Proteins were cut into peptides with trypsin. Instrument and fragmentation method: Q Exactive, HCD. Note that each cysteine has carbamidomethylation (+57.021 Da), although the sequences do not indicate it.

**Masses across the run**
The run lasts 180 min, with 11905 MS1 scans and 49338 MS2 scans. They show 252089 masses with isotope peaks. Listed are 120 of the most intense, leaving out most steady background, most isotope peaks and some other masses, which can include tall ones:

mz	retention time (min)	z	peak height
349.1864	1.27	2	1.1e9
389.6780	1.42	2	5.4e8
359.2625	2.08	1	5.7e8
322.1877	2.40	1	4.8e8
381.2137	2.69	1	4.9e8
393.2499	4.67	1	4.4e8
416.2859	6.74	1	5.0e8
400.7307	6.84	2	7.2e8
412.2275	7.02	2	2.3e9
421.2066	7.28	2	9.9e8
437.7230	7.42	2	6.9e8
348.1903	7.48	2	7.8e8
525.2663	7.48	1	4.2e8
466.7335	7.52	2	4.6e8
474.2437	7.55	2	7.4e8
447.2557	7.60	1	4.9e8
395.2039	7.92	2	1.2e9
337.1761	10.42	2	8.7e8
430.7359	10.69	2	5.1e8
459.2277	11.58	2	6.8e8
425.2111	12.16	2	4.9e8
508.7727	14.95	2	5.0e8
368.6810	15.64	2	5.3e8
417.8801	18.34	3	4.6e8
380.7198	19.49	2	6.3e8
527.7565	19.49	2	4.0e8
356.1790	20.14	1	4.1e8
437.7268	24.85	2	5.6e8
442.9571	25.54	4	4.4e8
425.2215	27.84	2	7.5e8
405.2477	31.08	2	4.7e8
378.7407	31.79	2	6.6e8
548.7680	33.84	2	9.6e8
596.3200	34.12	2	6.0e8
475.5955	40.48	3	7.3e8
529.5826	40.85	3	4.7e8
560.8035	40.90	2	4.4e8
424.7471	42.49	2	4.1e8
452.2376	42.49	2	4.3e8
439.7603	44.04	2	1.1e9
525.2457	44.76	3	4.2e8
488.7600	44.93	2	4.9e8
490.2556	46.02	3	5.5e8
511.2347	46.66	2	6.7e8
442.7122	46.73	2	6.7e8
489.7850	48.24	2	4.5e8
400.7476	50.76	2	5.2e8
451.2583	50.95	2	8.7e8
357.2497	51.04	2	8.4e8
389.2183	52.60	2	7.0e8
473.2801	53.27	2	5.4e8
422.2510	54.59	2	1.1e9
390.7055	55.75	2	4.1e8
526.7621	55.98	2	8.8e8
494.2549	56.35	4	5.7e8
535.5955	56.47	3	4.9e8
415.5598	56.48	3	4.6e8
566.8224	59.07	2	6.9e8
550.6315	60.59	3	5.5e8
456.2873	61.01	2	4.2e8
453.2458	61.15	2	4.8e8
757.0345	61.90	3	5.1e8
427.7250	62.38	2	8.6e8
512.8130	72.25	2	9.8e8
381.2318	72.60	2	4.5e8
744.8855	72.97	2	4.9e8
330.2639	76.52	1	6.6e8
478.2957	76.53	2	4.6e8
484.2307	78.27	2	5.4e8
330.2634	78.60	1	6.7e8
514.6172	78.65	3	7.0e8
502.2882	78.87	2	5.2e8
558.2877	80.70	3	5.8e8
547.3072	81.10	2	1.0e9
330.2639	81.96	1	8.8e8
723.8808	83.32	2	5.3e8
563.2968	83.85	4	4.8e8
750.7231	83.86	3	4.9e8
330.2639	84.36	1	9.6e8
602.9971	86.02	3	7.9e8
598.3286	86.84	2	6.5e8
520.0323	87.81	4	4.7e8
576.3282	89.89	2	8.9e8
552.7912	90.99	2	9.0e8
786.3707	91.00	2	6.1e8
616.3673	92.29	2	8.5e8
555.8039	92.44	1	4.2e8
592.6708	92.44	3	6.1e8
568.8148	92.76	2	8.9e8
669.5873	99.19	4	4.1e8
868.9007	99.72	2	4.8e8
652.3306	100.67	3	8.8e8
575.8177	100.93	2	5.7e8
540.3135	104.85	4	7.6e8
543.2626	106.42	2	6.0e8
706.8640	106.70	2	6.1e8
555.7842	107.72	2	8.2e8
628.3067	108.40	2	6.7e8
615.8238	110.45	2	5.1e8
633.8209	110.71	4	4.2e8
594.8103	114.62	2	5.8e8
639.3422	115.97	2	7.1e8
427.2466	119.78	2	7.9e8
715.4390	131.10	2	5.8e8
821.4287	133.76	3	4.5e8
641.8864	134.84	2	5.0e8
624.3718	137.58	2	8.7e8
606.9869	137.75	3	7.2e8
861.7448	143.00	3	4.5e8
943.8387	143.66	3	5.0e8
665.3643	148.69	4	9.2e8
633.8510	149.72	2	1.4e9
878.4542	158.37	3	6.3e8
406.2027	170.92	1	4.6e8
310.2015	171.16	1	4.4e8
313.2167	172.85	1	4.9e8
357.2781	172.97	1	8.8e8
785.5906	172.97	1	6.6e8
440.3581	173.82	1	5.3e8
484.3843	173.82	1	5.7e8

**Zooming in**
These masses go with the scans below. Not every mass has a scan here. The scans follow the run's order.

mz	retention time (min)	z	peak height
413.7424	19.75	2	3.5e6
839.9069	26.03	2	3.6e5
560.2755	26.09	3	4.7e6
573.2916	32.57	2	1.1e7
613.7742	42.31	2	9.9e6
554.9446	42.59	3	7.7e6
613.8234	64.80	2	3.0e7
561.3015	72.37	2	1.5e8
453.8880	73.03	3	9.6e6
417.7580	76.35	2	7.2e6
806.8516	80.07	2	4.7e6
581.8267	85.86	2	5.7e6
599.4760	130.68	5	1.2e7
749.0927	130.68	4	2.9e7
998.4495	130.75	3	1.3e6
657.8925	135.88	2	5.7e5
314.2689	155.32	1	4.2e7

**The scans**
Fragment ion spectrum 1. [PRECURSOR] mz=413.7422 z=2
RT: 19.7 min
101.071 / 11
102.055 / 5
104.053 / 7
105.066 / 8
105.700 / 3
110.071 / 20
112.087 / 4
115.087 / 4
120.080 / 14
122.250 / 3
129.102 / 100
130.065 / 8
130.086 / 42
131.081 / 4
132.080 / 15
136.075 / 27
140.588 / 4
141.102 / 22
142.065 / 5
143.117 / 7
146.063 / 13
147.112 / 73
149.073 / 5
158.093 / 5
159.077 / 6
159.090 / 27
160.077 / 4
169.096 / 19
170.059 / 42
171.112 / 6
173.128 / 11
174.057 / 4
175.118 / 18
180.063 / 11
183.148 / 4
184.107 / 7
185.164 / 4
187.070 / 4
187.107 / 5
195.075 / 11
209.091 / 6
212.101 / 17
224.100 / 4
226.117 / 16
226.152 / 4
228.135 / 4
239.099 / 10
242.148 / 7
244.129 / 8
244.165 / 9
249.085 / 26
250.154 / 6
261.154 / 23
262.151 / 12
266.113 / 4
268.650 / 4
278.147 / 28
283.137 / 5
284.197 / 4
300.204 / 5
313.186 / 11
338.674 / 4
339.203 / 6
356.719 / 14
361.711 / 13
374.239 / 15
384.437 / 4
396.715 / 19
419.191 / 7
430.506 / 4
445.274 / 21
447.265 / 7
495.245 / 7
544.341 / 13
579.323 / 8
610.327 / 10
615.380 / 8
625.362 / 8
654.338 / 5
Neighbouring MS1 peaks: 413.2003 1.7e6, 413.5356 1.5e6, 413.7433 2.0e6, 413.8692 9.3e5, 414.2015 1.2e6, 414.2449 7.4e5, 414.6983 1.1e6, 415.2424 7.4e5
Candidate peptides:
- NPAVAINK (secure, 99%)
Fragment annotation: 147.112 = y_1, 261.154 = y_2, 374.239 = y_3, 445.274 = y_4, 544.341 = y_5, 615.380 = y_6, 356.719 = y_7^2, 212.101 = b_2, 283.137 = b_3, 129.102 = y_1-H2O, 130.086 = y_1-NH3, 244.129 = y_2-NH3, 195.075 = b_2-NH3, 266.113 = b_3-NH3, 184.107 = a_2, 242.148 = int AVA, 284.197 = int VAI, 339.203 = int PAVA

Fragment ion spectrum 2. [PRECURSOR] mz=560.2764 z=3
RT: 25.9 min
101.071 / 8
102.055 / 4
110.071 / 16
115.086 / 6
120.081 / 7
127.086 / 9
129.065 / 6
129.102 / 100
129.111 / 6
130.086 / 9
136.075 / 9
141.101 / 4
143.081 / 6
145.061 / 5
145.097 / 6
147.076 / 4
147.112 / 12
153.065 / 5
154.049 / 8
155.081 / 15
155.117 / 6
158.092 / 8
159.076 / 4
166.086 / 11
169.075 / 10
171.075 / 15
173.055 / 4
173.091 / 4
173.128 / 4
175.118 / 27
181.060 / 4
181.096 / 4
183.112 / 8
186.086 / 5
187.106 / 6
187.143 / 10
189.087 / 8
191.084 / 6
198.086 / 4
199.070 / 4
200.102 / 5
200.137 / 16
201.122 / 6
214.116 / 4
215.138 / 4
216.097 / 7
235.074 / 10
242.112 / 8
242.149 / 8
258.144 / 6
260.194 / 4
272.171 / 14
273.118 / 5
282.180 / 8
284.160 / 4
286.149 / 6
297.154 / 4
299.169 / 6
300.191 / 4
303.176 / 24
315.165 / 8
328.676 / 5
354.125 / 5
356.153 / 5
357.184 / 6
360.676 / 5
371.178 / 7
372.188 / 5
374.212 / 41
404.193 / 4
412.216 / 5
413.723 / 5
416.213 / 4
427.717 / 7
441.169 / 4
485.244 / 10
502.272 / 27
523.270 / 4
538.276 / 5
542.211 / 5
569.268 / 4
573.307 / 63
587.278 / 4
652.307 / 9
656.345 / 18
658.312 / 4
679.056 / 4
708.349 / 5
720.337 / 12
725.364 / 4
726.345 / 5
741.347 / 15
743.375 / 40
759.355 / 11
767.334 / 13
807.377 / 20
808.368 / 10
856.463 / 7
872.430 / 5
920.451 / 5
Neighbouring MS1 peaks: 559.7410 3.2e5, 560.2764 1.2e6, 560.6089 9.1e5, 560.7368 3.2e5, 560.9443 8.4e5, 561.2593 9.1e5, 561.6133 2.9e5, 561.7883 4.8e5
Candidate peptides:
- AKN(deam)GAGSATLSM(ox)AQAGAR (probable, 95%)
Fragment annotation: 175.118 = y_1, 303.176 = y_3, 374.212 = y_4, 502.272 = y_5, 573.307 = y_6, 720.337 = y_7, 360.676 = y_7^2, 807.377 = y_8, 404.193 = y_8^2, 920.451 = y_9, 200.137 = b_2, 315.165 = b_3, 372.188 = b_4, 587.278 = b_7, 658.312 = b_8, 759.355 = b_9, 872.430 = b_10, 158.092 = y_1-NH3, 286.149 = y_3-NH3, 357.184 = y_4-NH3, 485.244 = y_5-NH3, 656.345 = y_7-CH4SO, 328.676 = y_7-CH4SO^2, 743.375 = y_8-CH4SO, 856.463 = y_9-CH4SO, 183.112 = b_2-NH3, 297.154 = b_3-H2O, 242.112 = b_6-NH3^2, 569.268 = b_7-H2O, 741.347 = b_9-H2O, 371.178 = b_9-H2O^2, 427.717 = b_10-H2O^2, 186.086 = int GAG, 198.086 = int AGS-H2O, 200.102 = int AGA, 216.097 = int AGS, 273.118 = int GAGS, 101.071 = Imm-Q, 129.111 = Imm-R

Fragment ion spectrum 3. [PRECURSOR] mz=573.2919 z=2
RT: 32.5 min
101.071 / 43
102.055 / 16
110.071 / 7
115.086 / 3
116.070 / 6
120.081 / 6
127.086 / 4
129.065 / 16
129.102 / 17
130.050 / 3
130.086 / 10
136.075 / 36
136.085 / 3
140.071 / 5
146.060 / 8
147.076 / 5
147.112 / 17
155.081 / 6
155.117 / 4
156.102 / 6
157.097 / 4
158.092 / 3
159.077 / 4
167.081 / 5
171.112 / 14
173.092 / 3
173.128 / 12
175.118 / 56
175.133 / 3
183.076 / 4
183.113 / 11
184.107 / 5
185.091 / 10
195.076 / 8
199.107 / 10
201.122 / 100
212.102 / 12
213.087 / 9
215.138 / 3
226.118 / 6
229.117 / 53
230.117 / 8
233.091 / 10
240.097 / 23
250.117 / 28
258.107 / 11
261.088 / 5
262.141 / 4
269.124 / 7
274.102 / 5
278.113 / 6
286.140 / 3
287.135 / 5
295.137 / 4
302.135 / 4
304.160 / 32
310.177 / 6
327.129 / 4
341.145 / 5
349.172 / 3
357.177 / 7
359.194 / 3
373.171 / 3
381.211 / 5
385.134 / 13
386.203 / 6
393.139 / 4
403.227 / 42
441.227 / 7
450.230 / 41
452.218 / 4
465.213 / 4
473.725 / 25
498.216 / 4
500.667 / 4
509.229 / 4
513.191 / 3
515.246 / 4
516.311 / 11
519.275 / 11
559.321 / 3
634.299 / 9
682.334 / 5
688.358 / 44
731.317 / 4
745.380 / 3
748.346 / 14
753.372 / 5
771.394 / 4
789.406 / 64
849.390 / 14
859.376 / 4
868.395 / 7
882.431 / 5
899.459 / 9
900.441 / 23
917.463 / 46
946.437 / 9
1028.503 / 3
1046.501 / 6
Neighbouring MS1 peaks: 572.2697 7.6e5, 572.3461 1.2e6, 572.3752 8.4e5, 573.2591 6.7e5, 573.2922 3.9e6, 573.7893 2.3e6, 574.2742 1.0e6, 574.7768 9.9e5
Candidate peptides:
- VEQTDGLVER (secure, 99%)
Fragment annotation: 175.118 = y_1, 304.160 = y_2, 403.227 = y_3, 516.311 = y_4, 688.358 = y_6, 789.406 = y_7, 917.463 = y_8, 1046.501 = y_9, 229.117 = b_2, 357.177 = b_3, 158.092 = y_1-NH3, 287.135 = y_2-NH3, 386.203 = y_3-NH3, 771.394 = y_7-H2O, 899.459 = y_8-H2O, 900.441 = y_8-NH3, 450.230 = y_8-H2O^2, 1028.503 = y_9-H2O, 515.246 = y_9-NH3^2, 201.122 = a_2, 171.112 = int GL, 240.097 = int EQ-H2O, 258.107 = int EQ, 274.102 = int TDG, 286.140 = int DGL, 101.071 = Imm-Q, 102.055 = Imm-E

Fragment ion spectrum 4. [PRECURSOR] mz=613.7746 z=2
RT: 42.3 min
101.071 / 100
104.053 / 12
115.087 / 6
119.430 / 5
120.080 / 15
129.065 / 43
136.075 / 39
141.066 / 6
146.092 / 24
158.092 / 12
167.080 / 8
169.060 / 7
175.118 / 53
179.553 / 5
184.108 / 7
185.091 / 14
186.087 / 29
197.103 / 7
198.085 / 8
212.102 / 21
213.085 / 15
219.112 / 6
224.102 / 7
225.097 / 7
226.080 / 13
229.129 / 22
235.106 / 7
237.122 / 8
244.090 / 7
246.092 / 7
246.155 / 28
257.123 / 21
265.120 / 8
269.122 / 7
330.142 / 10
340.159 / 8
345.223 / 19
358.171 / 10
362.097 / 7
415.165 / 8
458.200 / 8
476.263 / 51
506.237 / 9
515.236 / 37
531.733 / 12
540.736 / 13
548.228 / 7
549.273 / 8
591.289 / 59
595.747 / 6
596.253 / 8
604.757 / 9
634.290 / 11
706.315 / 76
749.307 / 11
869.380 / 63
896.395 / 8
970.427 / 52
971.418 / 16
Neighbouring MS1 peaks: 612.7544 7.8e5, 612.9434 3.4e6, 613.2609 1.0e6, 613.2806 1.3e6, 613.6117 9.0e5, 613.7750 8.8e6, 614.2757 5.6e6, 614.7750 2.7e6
Candidate peptides:
- AGQTYDDMVAR (secure, 99%)
Fragment annotation: 175.118 = y_1, 246.155 = y_2, 345.223 = y_3, 476.263 = y_4, 591.289 = y_5, 706.315 = y_6, 869.380 = y_7, 970.427 = y_8, 129.065 = b_2, 257.123 = b_3, 358.171 = b_4, 158.092 = y_1-NH3, 540.736 = y_9-H2O^2, 340.159 = b_4-H2O, 101.071 = a_2, 229.129 = a_3, 186.087 = int GQ, 362.097 = int DDM, 104.053 = Imm-M, 136.075 = Imm-Y

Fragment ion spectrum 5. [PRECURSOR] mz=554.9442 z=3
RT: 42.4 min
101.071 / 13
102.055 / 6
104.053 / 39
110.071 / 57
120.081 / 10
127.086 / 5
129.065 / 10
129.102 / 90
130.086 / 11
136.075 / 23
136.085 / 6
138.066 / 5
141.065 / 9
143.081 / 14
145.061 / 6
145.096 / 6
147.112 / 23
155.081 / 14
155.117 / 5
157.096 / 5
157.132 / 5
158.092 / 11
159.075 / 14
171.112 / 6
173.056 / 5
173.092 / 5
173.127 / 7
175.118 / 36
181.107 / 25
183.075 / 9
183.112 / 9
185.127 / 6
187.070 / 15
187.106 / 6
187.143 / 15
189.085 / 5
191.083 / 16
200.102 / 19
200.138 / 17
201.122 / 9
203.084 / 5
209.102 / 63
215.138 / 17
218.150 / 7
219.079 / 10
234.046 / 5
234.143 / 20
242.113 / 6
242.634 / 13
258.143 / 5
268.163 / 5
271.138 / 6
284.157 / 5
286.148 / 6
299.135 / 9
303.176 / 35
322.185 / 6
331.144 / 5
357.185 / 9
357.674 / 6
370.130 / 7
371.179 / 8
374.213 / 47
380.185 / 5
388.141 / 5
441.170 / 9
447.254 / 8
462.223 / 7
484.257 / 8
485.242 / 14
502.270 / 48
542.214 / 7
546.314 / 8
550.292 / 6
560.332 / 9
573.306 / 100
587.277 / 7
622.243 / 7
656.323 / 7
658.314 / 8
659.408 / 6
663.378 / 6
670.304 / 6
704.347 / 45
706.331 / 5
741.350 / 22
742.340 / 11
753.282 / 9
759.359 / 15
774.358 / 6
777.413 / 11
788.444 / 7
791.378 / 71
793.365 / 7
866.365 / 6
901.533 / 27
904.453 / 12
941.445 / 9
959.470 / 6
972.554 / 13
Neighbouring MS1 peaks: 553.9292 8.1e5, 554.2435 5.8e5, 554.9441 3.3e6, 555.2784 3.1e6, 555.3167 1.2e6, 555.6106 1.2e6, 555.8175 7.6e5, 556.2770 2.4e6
Against scan 2, this peptide measures about 16.00 Da lighter. Recurring here: scan 2's b_7, b_8, b_9, y_1, y_3, y_4, y_5 and y_6. Moved by the same mass: that scan's y_7 to 704.347, y_8 to 791.378, y_9 to 904.453.
Candidate peptides:
- AKN(deam)GAGSATLSMAQAGAR (probable, 90%)
Fragment annotation: 175.118 = y_1, 303.176 = y_3, 374.213 = y_4, 502.270 = y_5, 573.306 = y_6, 704.347 = y_7, 791.378 = y_8, 904.453 = y_9, 200.138 = b_2, 587.277 = b_7, 658.314 = b_8, 759.359 = b_9, 380.185 = b_9^2, 959.470 = b_11, 158.092 = y_1-NH3, 286.148 = y_3-NH3, 357.185 = y_4-NH3, 485.242 = y_5-NH3, 774.358 = y_8-NH3, 183.112 = b_2-NH3, 242.113 = b_6-NH3^2, 741.350 = b_9-H2O, 371.179 = b_9-H2O^2, 129.065 = int GA, 141.065 = int SA-H2O, 145.061 = int GS, 145.096 = int AT-CO, 155.081 = int AT-H2O, 159.075 = int SA, 173.056 = int N(deam)G, 173.092 = int AT, 173.127 = int LS-CO, 187.143 = int TL-CO, 191.083 = int SM-CO, 200.102 = int AQ, 201.122 = int LS, 203.084 = int MA, 215.138 = int TL, 219.079 = int SM, 271.138 = int AQA, 331.144 = int MAQ, 101.071 = Imm-Q, 104.053 = Imm-M

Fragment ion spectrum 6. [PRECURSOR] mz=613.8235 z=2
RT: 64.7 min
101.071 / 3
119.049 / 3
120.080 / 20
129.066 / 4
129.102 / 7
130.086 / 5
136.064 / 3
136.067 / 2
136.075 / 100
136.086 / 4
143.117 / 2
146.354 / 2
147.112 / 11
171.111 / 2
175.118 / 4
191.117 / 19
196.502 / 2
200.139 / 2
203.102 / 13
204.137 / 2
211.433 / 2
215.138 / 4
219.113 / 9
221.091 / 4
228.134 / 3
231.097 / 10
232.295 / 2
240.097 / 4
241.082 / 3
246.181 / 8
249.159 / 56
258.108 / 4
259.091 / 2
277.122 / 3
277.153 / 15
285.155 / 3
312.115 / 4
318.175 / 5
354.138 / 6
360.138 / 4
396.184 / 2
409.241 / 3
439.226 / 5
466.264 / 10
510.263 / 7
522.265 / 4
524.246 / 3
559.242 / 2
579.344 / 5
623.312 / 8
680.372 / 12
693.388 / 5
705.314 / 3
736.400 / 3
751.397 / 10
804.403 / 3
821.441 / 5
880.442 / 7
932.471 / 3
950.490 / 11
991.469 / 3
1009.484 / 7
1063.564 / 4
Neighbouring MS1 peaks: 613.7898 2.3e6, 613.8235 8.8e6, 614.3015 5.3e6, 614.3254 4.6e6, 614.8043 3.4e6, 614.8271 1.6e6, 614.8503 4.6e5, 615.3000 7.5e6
Candidate peptides:
- YLEQNLGYVK (secure, 99%)
Fragment annotation: 147.112 = y_1, 246.181 = y_2, 409.241 = y_3, 466.264 = y_4, 579.344 = y_5, 693.388 = y_6, 821.441 = y_7, 950.490 = y_8, 1063.564 = y_9, 277.153 = b_2, 129.102 = y_1-H2O, 130.086 = y_1-NH3, 932.471 = y_8-H2O, 249.159 = a_2, 143.117 = int LG-CO, 171.111 = int LG, 200.139 = int NL-CO, 221.091 = int GY, 228.134 = int NL, 240.097 = int EQ-H2O, 258.108 = int EQ, 285.155 = int NLG, 101.071 = Imm-Q, 136.075 = Imm-Y
Probably mixed in: AFEEAGIAYTR, 2+, precursor 614.30. Ions: 175.118 = y_1, 219.113 = b_2, 439.226 = y_3, 510.263 = y_4, 680.372 = y_6, 880.442 = y_8, 1009.484 = y_9

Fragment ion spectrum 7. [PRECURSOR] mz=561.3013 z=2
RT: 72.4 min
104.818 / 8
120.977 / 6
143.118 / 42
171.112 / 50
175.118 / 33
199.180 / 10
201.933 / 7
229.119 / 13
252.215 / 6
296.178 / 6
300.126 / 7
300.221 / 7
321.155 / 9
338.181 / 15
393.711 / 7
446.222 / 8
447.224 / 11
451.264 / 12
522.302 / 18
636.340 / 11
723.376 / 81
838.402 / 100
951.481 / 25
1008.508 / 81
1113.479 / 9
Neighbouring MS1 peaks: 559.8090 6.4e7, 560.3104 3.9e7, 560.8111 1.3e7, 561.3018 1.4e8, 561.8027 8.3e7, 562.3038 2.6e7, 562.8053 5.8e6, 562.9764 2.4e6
Candidate peptides:
- IGIDSNALYR (secure, 99%)
Fragment annotation: 175.118 = y_1, 338.181 = y_2, 451.264 = y_3, 522.302 = y_4, 636.340 = y_5, 723.376 = y_6, 838.402 = y_7, 951.481 = y_8, 1008.508 = y_9, 171.112 = b_2, 321.155 = y_2-NH3, 143.118 = a_2, 229.119 = int ID

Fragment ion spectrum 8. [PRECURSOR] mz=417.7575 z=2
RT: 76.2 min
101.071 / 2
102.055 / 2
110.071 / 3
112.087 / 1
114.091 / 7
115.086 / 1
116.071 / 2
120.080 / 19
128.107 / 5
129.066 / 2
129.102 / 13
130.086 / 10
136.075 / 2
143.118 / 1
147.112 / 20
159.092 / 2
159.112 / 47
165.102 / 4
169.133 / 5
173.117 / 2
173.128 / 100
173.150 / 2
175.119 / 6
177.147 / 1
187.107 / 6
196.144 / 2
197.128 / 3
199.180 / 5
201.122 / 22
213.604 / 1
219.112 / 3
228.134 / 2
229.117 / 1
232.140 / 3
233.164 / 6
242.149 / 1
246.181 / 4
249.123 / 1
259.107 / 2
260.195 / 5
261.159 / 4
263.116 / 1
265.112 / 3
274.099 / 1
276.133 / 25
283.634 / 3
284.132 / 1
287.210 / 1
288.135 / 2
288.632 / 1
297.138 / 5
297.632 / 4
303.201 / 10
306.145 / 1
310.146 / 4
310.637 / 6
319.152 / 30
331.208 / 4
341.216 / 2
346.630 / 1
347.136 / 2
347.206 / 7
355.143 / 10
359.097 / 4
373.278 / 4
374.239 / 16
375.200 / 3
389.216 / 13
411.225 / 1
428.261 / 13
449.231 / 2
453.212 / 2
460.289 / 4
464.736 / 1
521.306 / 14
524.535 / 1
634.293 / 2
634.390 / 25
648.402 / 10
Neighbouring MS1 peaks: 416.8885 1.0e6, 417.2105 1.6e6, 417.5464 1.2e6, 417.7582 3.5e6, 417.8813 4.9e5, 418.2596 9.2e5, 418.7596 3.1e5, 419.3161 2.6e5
Candidate peptides:
- SLLFAGVK (probable, 90%)
Fragment annotation: 147.112 = y_1, 246.181 = y_2, 303.201 = y_3, 374.239 = y_4, 521.306 = y_5, 261.159 = y_5^2, 634.390 = y_6, 201.122 = b_2, 129.102 = y_1-H2O, 130.086 = y_1-NH3, 173.128 = a_2, 101.071 = int AG-CO, 129.066 = int AG, 219.112 = int FA, 228.134 = int AGV, 276.133 = int FAG, 375.200 = int FAGV, 389.216 = int LFAG, 120.080 = Imm-F

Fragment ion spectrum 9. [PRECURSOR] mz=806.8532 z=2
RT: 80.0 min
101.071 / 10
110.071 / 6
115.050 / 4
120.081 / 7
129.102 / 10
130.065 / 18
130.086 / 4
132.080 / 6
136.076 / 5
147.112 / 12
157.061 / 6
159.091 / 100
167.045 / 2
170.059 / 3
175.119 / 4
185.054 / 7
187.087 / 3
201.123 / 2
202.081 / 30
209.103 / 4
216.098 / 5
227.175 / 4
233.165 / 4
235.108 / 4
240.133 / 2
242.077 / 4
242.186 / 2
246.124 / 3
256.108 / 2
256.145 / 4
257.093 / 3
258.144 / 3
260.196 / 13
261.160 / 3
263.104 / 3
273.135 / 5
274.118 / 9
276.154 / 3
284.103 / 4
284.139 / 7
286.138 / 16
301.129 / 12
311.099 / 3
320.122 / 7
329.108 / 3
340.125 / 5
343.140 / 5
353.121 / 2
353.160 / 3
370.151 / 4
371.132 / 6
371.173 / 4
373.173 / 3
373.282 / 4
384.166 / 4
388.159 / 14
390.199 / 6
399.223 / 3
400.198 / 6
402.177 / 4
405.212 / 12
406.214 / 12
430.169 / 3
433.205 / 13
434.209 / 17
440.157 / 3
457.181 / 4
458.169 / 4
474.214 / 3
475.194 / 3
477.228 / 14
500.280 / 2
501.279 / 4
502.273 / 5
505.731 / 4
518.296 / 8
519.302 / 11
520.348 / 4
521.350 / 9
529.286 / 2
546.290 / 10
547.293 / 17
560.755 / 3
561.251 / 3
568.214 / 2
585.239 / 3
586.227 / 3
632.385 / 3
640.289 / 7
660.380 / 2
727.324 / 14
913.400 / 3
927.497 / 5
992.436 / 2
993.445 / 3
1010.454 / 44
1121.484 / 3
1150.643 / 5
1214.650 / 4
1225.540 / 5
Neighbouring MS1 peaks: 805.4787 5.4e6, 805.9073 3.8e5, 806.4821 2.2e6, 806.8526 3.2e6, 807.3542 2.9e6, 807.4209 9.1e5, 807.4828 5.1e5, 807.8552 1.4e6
Candidate peptides:
- SNWSQPWSYSNEK (secure, 99%)
Fragment annotation: 147.112 = y_1, 276.154 = y_2, 390.199 = y_3, 477.228 = y_4, 640.289 = y_5, 727.324 = y_6, 913.400 = y_7, 1010.454 = y_8, 505.731 = y_8^2, 1225.540 = y_10, 202.081 = b_2, 388.159 = b_3, 475.194 = b_4, 129.102 = y_1-H2O, 130.086 = y_1-NH3, 258.144 = y_2-H2O, 373.173 = y_3-NH3, 992.436 = y_8-H2O, 1121.484 = y_9-NH3, 560.755 = y_9-H2O^2, 561.251 = y_9-NH3^2, 185.054 = b_2-NH3, 370.151 = b_3-H2O, 371.132 = b_3-NH3, 457.181 = b_4-H2O, 458.169 = b_4-NH3, 585.239 = b_5-H2O, 586.227 = b_5-NH3, 216.098 = int SQ, 246.124 = int WS-CO, 256.108 = int WS-H2O, 256.145 = int PW-CO, 273.135 = int NW-CO, 274.118 = int WS, 284.139 = int PW, 301.129 = int NW, 384.166 = int WSQ-H2O, 402.177 = int WSQ, 101.071 = Imm-Q, 136.076 = Imm-Y, 159.091 = Imm-W

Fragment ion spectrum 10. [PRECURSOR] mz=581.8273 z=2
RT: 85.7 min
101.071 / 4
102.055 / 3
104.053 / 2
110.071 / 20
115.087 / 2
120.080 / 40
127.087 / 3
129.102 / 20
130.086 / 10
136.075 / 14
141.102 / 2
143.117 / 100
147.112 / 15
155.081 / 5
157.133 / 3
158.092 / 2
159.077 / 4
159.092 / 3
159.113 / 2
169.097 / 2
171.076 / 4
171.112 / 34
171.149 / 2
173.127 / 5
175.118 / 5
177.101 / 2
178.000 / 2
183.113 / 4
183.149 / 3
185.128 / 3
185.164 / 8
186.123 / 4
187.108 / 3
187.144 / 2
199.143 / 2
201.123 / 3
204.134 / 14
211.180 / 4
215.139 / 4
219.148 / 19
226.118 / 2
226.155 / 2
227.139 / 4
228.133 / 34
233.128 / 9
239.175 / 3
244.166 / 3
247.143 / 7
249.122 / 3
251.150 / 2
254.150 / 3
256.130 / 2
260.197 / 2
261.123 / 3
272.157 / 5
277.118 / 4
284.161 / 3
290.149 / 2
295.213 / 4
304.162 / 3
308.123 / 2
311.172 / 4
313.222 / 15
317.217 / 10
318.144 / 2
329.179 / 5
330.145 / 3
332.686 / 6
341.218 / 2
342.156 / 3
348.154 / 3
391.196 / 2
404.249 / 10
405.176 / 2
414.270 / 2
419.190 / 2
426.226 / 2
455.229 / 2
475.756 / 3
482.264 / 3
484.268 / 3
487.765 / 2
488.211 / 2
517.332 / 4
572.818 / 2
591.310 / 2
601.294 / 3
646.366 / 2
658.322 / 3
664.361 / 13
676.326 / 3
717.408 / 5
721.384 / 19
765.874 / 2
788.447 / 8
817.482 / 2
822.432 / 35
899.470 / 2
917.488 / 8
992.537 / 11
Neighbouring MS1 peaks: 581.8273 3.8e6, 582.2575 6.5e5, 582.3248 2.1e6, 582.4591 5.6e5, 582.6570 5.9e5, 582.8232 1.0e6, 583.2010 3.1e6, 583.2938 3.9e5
Candidate peptides:
- GLGITGPYSLGK (secure, 99%)
Fragment annotation: 147.112 = y_1, 204.134 = y_2, 317.217 = y_3, 404.249 = y_4, 664.361 = y_6, 332.686 = y_6^2, 721.384 = y_7, 822.432 = y_8, 992.537 = y_10, 171.112 = b_2, 228.133 = b_3, 341.218 = b_4, 129.102 = y_1-H2O, 130.086 = y_1-NH3, 186.123 = y_2-H2O, 187.108 = y_2-NH3, 487.765 = y_10-H2O^2, 143.117 = a_2, 313.222 = a_4, 572.818 = precursor-H2O^2, 127.087 = int GP-CO, 155.081 = int GP, 159.077 = int TG, 173.127 = int SL-CO, 183.113 = int SL-H2O, 187.144 = int IT-CO, 201.123 = int SL, 215.139 = int IT, 233.128 = int PY-CO, 254.150 = int GIT-H2O, 256.130 = int TGP, 261.123 = int PY, 272.157 = int GIT, 318.144 = int GPY, 329.179 = int GITG, 330.145 = int PYS-H2O, 348.154 = int PYS, 405.176 = int GPYS, 419.190 = int TGPY, 136.075 = Imm-Y

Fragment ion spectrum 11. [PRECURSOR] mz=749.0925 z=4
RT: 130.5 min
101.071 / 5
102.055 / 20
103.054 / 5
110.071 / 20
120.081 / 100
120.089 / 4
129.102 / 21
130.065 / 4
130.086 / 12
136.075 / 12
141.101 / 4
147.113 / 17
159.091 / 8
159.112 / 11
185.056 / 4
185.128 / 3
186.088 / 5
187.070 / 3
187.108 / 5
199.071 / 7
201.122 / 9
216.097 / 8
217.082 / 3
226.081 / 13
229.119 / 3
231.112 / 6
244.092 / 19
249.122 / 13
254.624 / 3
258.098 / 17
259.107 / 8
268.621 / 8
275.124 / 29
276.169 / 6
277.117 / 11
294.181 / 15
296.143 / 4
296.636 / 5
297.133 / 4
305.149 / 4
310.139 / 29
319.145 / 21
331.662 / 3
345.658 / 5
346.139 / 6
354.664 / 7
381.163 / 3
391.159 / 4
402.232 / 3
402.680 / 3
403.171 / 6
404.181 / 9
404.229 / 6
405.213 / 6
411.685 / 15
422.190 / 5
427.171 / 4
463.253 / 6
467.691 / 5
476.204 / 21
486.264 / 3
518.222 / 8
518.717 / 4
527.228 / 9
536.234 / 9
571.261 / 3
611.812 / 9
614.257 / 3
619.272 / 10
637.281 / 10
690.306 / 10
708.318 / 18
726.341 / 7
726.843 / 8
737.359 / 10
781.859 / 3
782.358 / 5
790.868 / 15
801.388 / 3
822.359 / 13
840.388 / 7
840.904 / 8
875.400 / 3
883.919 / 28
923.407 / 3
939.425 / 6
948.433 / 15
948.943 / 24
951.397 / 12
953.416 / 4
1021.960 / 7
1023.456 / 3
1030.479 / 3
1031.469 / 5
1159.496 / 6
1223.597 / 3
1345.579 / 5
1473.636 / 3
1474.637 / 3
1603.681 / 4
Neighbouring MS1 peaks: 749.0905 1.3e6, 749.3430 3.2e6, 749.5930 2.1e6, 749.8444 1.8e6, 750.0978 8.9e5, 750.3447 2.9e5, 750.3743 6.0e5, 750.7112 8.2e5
Candidate peptides:
- HHFNTANDFESVENDLRNDWEQFK with an M+1 precursor (favoured, 80%)
Fragment annotation: 147.113 = y_1, 294.181 = y_2, 737.359 = y_5, 275.124 = b_2, 422.190 = b_3, 536.234 = b_4, 268.621 = b_4^2, 637.281 = b_5, 319.145 = b_5^2, 708.318 = b_6, 354.664 = b_6^2, 822.359 = b_7, 411.685 = b_7^2, 129.102 = y_1-H2O, 130.086 = y_1-NH3, 276.169 = y_2-H2O, 404.229 = y_3-H2O, 405.213 = y_3-NH3, 404.181 = b_3-H2O, 518.222 = b_4-H2O, 619.272 = b_5-H2O, 310.139 = b_5-H2O^2, 690.306 = b_6-H2O, 345.658 = b_6-H2O^2, 402.680 = b_7-H2O^2, 403.171 = b_7-NH3^2, 159.112 = int SV-CO, 186.088 = int AN, 187.108 = int SV, 199.071 = int ES-H2O, 201.122 = int VE-CO, 216.097 = int NT, 217.082 = int ES, 226.081 = int EN-H2O, 229.119 = int VE, 244.092 = int EN, 249.122 = int FE-CO, 259.107 = int FE-H2O, 277.117 = int FE, 101.071 = Imm-Q, 102.055 = Imm-E, 110.071 = Imm-H, 120.081 = Imm-F, 159.091 = Imm-W

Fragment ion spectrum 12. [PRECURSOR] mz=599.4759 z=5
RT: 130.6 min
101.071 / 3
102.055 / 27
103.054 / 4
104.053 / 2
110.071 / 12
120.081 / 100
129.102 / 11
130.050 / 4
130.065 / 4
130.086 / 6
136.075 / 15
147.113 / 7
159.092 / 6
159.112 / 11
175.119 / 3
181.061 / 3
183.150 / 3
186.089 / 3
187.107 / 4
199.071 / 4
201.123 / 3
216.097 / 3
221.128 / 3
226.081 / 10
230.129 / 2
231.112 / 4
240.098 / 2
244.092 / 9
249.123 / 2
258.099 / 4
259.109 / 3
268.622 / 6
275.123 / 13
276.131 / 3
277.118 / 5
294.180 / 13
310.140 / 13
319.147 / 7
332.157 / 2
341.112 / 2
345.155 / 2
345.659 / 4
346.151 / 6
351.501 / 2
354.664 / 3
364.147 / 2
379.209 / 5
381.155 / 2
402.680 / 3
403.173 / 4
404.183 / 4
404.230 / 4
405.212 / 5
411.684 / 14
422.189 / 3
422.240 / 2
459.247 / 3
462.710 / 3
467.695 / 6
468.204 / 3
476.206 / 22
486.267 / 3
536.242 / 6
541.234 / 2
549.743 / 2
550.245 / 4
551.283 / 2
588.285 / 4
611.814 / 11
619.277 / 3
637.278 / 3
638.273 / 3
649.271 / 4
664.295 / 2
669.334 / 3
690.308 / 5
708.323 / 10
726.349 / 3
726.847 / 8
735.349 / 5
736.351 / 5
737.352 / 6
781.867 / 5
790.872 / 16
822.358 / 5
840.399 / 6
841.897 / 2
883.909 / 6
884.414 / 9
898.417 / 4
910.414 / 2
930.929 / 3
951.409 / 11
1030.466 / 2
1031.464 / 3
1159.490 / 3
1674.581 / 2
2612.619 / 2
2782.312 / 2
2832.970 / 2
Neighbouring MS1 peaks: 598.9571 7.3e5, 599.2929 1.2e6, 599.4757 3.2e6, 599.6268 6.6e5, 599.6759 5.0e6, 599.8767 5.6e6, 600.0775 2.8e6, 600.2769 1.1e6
Candidate peptides:
- HHFNTANDFESVENDLRNDWEQFK with an M+1 precursor (favoured, 80%)
- HHFNTANDFESVEN(deam)DLRNDWEQFK (outside chance, 5%)
Deamidation and a 13C precursor both add about 1 Da.
Fragment annotation, taking the likeliest candidate: 147.113 = y_1, 294.180 = y_2, 422.240 = y_3, 551.283 = y_4, 737.352 = y_5, 275.123 = b_2, 422.189 = b_3, 536.242 = b_4, 268.622 = b_4^2, 637.278 = b_5, 319.147 = b_5^2, 708.323 = b_6, 354.664 = b_6^2, 822.358 = b_7, 411.684 = b_7^2, 129.102 = y_1-H2O, 130.086 = y_1-NH3, 404.230 = y_3-H2O, 405.212 = y_3-NH3, 404.183 = b_3-H2O, 619.277 = b_5-H2O, 310.140 = b_5-H2O^2, 690.308 = b_6-H2O, 345.659 = b_6-H2O^2, 346.151 = b_6-NH3^2, 402.680 = b_7-H2O^2, 403.173 = b_7-NH3^2, 159.112 = int SV-CO, 186.089 = int AN, 187.107 = int SV, 216.097 = int NT, 226.081 = int EN-H2O, 244.092 = int EN, 249.123 = int FE-CO, 259.109 = int FE-H2O, 277.118 = int FE, 101.071 = Imm-Q, 102.055 = Imm-E, 110.071 = Imm-H, 120.081 = Imm-F, 159.092 = Imm-W

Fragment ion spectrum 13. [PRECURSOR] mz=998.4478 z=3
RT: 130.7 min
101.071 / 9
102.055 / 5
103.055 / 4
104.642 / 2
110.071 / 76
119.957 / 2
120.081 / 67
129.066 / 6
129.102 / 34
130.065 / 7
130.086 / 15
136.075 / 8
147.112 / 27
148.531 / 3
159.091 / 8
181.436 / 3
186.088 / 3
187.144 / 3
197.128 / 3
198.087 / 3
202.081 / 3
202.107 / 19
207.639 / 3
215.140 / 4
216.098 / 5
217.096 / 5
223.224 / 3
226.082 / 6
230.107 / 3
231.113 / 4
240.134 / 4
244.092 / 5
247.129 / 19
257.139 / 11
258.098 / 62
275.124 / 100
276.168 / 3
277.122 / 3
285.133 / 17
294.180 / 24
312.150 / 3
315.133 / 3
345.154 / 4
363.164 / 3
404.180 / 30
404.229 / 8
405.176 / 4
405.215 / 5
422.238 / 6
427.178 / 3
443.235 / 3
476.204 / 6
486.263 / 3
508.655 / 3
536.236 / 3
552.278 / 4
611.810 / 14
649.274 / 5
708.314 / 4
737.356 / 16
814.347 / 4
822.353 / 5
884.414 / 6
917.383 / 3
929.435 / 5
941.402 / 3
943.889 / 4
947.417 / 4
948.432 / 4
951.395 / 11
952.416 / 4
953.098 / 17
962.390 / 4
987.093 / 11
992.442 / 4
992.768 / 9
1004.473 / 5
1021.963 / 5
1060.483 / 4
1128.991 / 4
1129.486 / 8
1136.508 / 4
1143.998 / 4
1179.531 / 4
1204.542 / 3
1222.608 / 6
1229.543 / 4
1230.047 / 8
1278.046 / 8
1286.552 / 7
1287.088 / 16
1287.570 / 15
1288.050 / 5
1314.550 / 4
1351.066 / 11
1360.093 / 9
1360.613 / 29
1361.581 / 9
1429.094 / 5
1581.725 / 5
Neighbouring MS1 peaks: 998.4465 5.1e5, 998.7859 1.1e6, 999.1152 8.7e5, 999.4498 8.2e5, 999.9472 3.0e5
Candidate peptides:
- HHFNTANDFESVENDLRN(deam)DWEQFK (outside chance, 35%)
- HHFNTANDFESVEN(deam)DLRNDWEQFK (outside chance, 35%)
- HHFNTAN(deam)DFESVENDLRNDWEQFK (outside chance, 5%)
Too few site-determining ions to place the modification firmly.
Fragment annotation, taking the likeliest candidate: 147.112 = y_1, 294.180 = y_2, 422.238 = y_3, 737.356 = y_5, 1229.543 = y_20^2, 1360.093 = y_22^2, 275.124 = b_2, 536.236 = b_4, 708.314 = b_6, 822.353 = b_7, 1128.991 = b_19^2, 1286.552 = b_21^2, 129.102 = y_1-H2O, 130.086 = y_1-NH3, 276.168 = y_2-H2O, 404.229 = y_3-H2O, 405.215 = y_3-NH3, 404.180 = b_3-H2O, 1278.046 = b_21-NH3^2, 247.129 = a_2, 992.442 = precursor-H2O^3, 992.768 = precursor-NH3^3, 186.088 = int AN, 198.087 = int NT-H2O, 216.098 = int NT, 226.082 = int EN-H2O, 244.092 = int EN, 257.139 = int HF-CO, 285.133 = int HF, 345.154 = int FNT-H2O, 363.164 = int FNT, 405.176 = int EQF, 101.071 = Imm-Q, 102.055 = Imm-E, 110.071 = Imm-H, 120.081 = Imm-F, 159.091 = Imm-W, 1129.486 = b_19^2+i, 1230.047 = y_20^2+i

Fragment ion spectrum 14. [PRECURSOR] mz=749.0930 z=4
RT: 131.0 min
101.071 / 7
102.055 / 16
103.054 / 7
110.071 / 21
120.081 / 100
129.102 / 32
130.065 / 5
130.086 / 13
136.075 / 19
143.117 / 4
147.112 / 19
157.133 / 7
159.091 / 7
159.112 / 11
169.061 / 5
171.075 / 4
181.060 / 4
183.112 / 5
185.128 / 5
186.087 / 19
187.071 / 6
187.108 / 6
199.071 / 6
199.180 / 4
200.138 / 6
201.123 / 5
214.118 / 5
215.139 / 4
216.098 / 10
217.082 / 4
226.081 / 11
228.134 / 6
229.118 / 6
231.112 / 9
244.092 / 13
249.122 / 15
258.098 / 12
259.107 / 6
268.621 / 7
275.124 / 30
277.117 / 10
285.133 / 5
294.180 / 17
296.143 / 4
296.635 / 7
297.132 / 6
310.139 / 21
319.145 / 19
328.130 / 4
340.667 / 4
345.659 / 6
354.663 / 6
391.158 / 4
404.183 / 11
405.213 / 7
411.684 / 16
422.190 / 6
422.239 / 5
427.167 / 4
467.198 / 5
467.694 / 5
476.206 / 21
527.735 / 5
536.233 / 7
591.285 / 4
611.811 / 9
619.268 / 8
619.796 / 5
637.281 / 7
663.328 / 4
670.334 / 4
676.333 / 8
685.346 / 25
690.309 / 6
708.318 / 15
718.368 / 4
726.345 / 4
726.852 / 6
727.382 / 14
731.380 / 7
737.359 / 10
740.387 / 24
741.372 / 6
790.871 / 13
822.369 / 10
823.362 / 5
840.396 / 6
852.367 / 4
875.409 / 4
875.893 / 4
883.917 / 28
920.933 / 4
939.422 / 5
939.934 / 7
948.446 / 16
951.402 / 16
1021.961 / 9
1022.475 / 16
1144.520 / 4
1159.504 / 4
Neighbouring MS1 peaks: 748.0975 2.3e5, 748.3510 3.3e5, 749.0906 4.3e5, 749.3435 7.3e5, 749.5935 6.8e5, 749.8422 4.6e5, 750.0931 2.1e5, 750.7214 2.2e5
Candidate peptides:
- HHFNTANDFESVENDLRNDWEQFK with an M+1 precursor (favoured, 80%)
Fragment annotation: 147.112 = y_1, 294.180 = y_2, 422.239 = y_3, 737.359 = y_5, 275.124 = b_2, 422.190 = b_3, 536.233 = b_4, 268.621 = b_4^2, 637.281 = b_5, 319.145 = b_5^2, 708.318 = b_6, 354.663 = b_6^2, 822.369 = b_7, 411.684 = b_7^2, 467.198 = b_12^3, 129.102 = y_1-H2O, 130.086 = y_1-NH3, 405.213 = y_3-NH3, 404.183 = b_3-H2O, 619.268 = b_5-H2O, 310.139 = b_5-H2O^2, 690.309 = b_6-H2O, 345.659 = b_6-H2O^2, 101.071 = Imm-Q, 102.055 = Imm-E, 110.071 = Imm-H, 120.081 = Imm-F, 159.091 = Imm-W

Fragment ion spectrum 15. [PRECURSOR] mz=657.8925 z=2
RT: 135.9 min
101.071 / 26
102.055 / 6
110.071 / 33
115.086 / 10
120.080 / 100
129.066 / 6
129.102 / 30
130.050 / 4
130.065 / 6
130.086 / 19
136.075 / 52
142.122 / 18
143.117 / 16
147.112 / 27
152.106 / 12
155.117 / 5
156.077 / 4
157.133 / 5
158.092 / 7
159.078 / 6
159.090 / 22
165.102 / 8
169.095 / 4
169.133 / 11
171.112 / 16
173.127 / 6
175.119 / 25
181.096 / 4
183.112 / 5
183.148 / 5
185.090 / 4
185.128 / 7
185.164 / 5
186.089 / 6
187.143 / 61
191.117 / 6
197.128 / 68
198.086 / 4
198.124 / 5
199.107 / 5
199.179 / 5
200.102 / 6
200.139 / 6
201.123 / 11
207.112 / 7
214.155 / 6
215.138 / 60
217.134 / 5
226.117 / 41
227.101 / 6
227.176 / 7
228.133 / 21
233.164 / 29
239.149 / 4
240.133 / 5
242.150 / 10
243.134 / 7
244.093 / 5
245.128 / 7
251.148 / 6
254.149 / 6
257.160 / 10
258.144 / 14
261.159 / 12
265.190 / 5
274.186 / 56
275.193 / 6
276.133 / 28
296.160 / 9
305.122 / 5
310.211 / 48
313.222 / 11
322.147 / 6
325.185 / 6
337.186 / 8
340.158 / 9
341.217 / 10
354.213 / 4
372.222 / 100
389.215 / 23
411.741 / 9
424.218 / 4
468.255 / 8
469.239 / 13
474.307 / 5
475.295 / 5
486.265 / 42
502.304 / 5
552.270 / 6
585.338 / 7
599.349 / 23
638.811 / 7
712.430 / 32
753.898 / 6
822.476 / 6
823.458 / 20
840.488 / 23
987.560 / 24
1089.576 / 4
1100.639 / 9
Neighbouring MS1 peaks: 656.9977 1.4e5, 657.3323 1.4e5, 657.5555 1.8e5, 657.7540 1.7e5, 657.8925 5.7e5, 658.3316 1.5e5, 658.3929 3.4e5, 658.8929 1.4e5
Candidate peptides:
- LTLFQLINPQK (secure, 99%)
Fragment annotation: 147.112 = y_1, 372.222 = y_3, 486.265 = y_4, 599.349 = y_5, 712.430 = y_6, 840.488 = y_7, 987.560 = y_8, 1100.639 = y_9, 215.138 = b_2, 475.295 = b_4, 129.102 = y_1-H2O, 130.086 = y_1-NH3, 257.160 = y_2-H2O, 258.144 = y_2-NH3, 354.213 = y_3-H2O, 468.255 = y_4-H2O, 469.239 = y_4-NH3, 823.458 = y_7-NH3, 197.128 = b_2-H2O, 310.211 = b_3-H2O, 585.338 = b_5-H2O, 187.143 = a_2, 198.124 = int PQ-CO, 199.179 = int LI-CO, 200.139 = int IN-CO, 214.155 = int QL-CO, 226.117 = int PQ, 227.176 = int LI, 228.133 = int IN, 233.164 = int LF-CO, 242.150 = int QL, 261.159 = int LF, 276.133 = int FQ, 325.185 = int INP, 340.158 = int NPQ, 341.217 = int LIN, 389.215 = int LFQ, 101.071 = Imm-Q, 120.080 = Imm-F

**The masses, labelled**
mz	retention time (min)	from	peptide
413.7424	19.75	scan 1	NPAVAINK
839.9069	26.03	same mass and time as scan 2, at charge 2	AKN(deam)GAGSATLSM(ox)AQAGAR
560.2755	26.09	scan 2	AKN(deam)GAGSATLSM(ox)AQAGAR
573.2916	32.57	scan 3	VEQTDGLVER
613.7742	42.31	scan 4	AGQTYDDMVAR
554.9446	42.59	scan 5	AKN(deam)GAGSATLSMAQAGAR
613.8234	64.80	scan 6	YLEQNLGYVK
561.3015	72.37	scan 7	IGIDSNALYR
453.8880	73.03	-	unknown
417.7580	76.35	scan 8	SLLFAGVK
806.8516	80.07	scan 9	SNWSQPWSYSNEK
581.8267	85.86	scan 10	GLGITGPYSLGK
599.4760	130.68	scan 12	HHFNTANDFESVENDLRNDWEQFK with an M+1 precursor (uncertain)
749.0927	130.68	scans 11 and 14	HHFNTANDFESVENDLRNDWEQFK with an M+1 precursor (uncertain)
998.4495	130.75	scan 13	HHFNTANDFESVENDLRN(deam)DWEQFK (only a guess)
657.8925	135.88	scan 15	LTLFQLINPQK
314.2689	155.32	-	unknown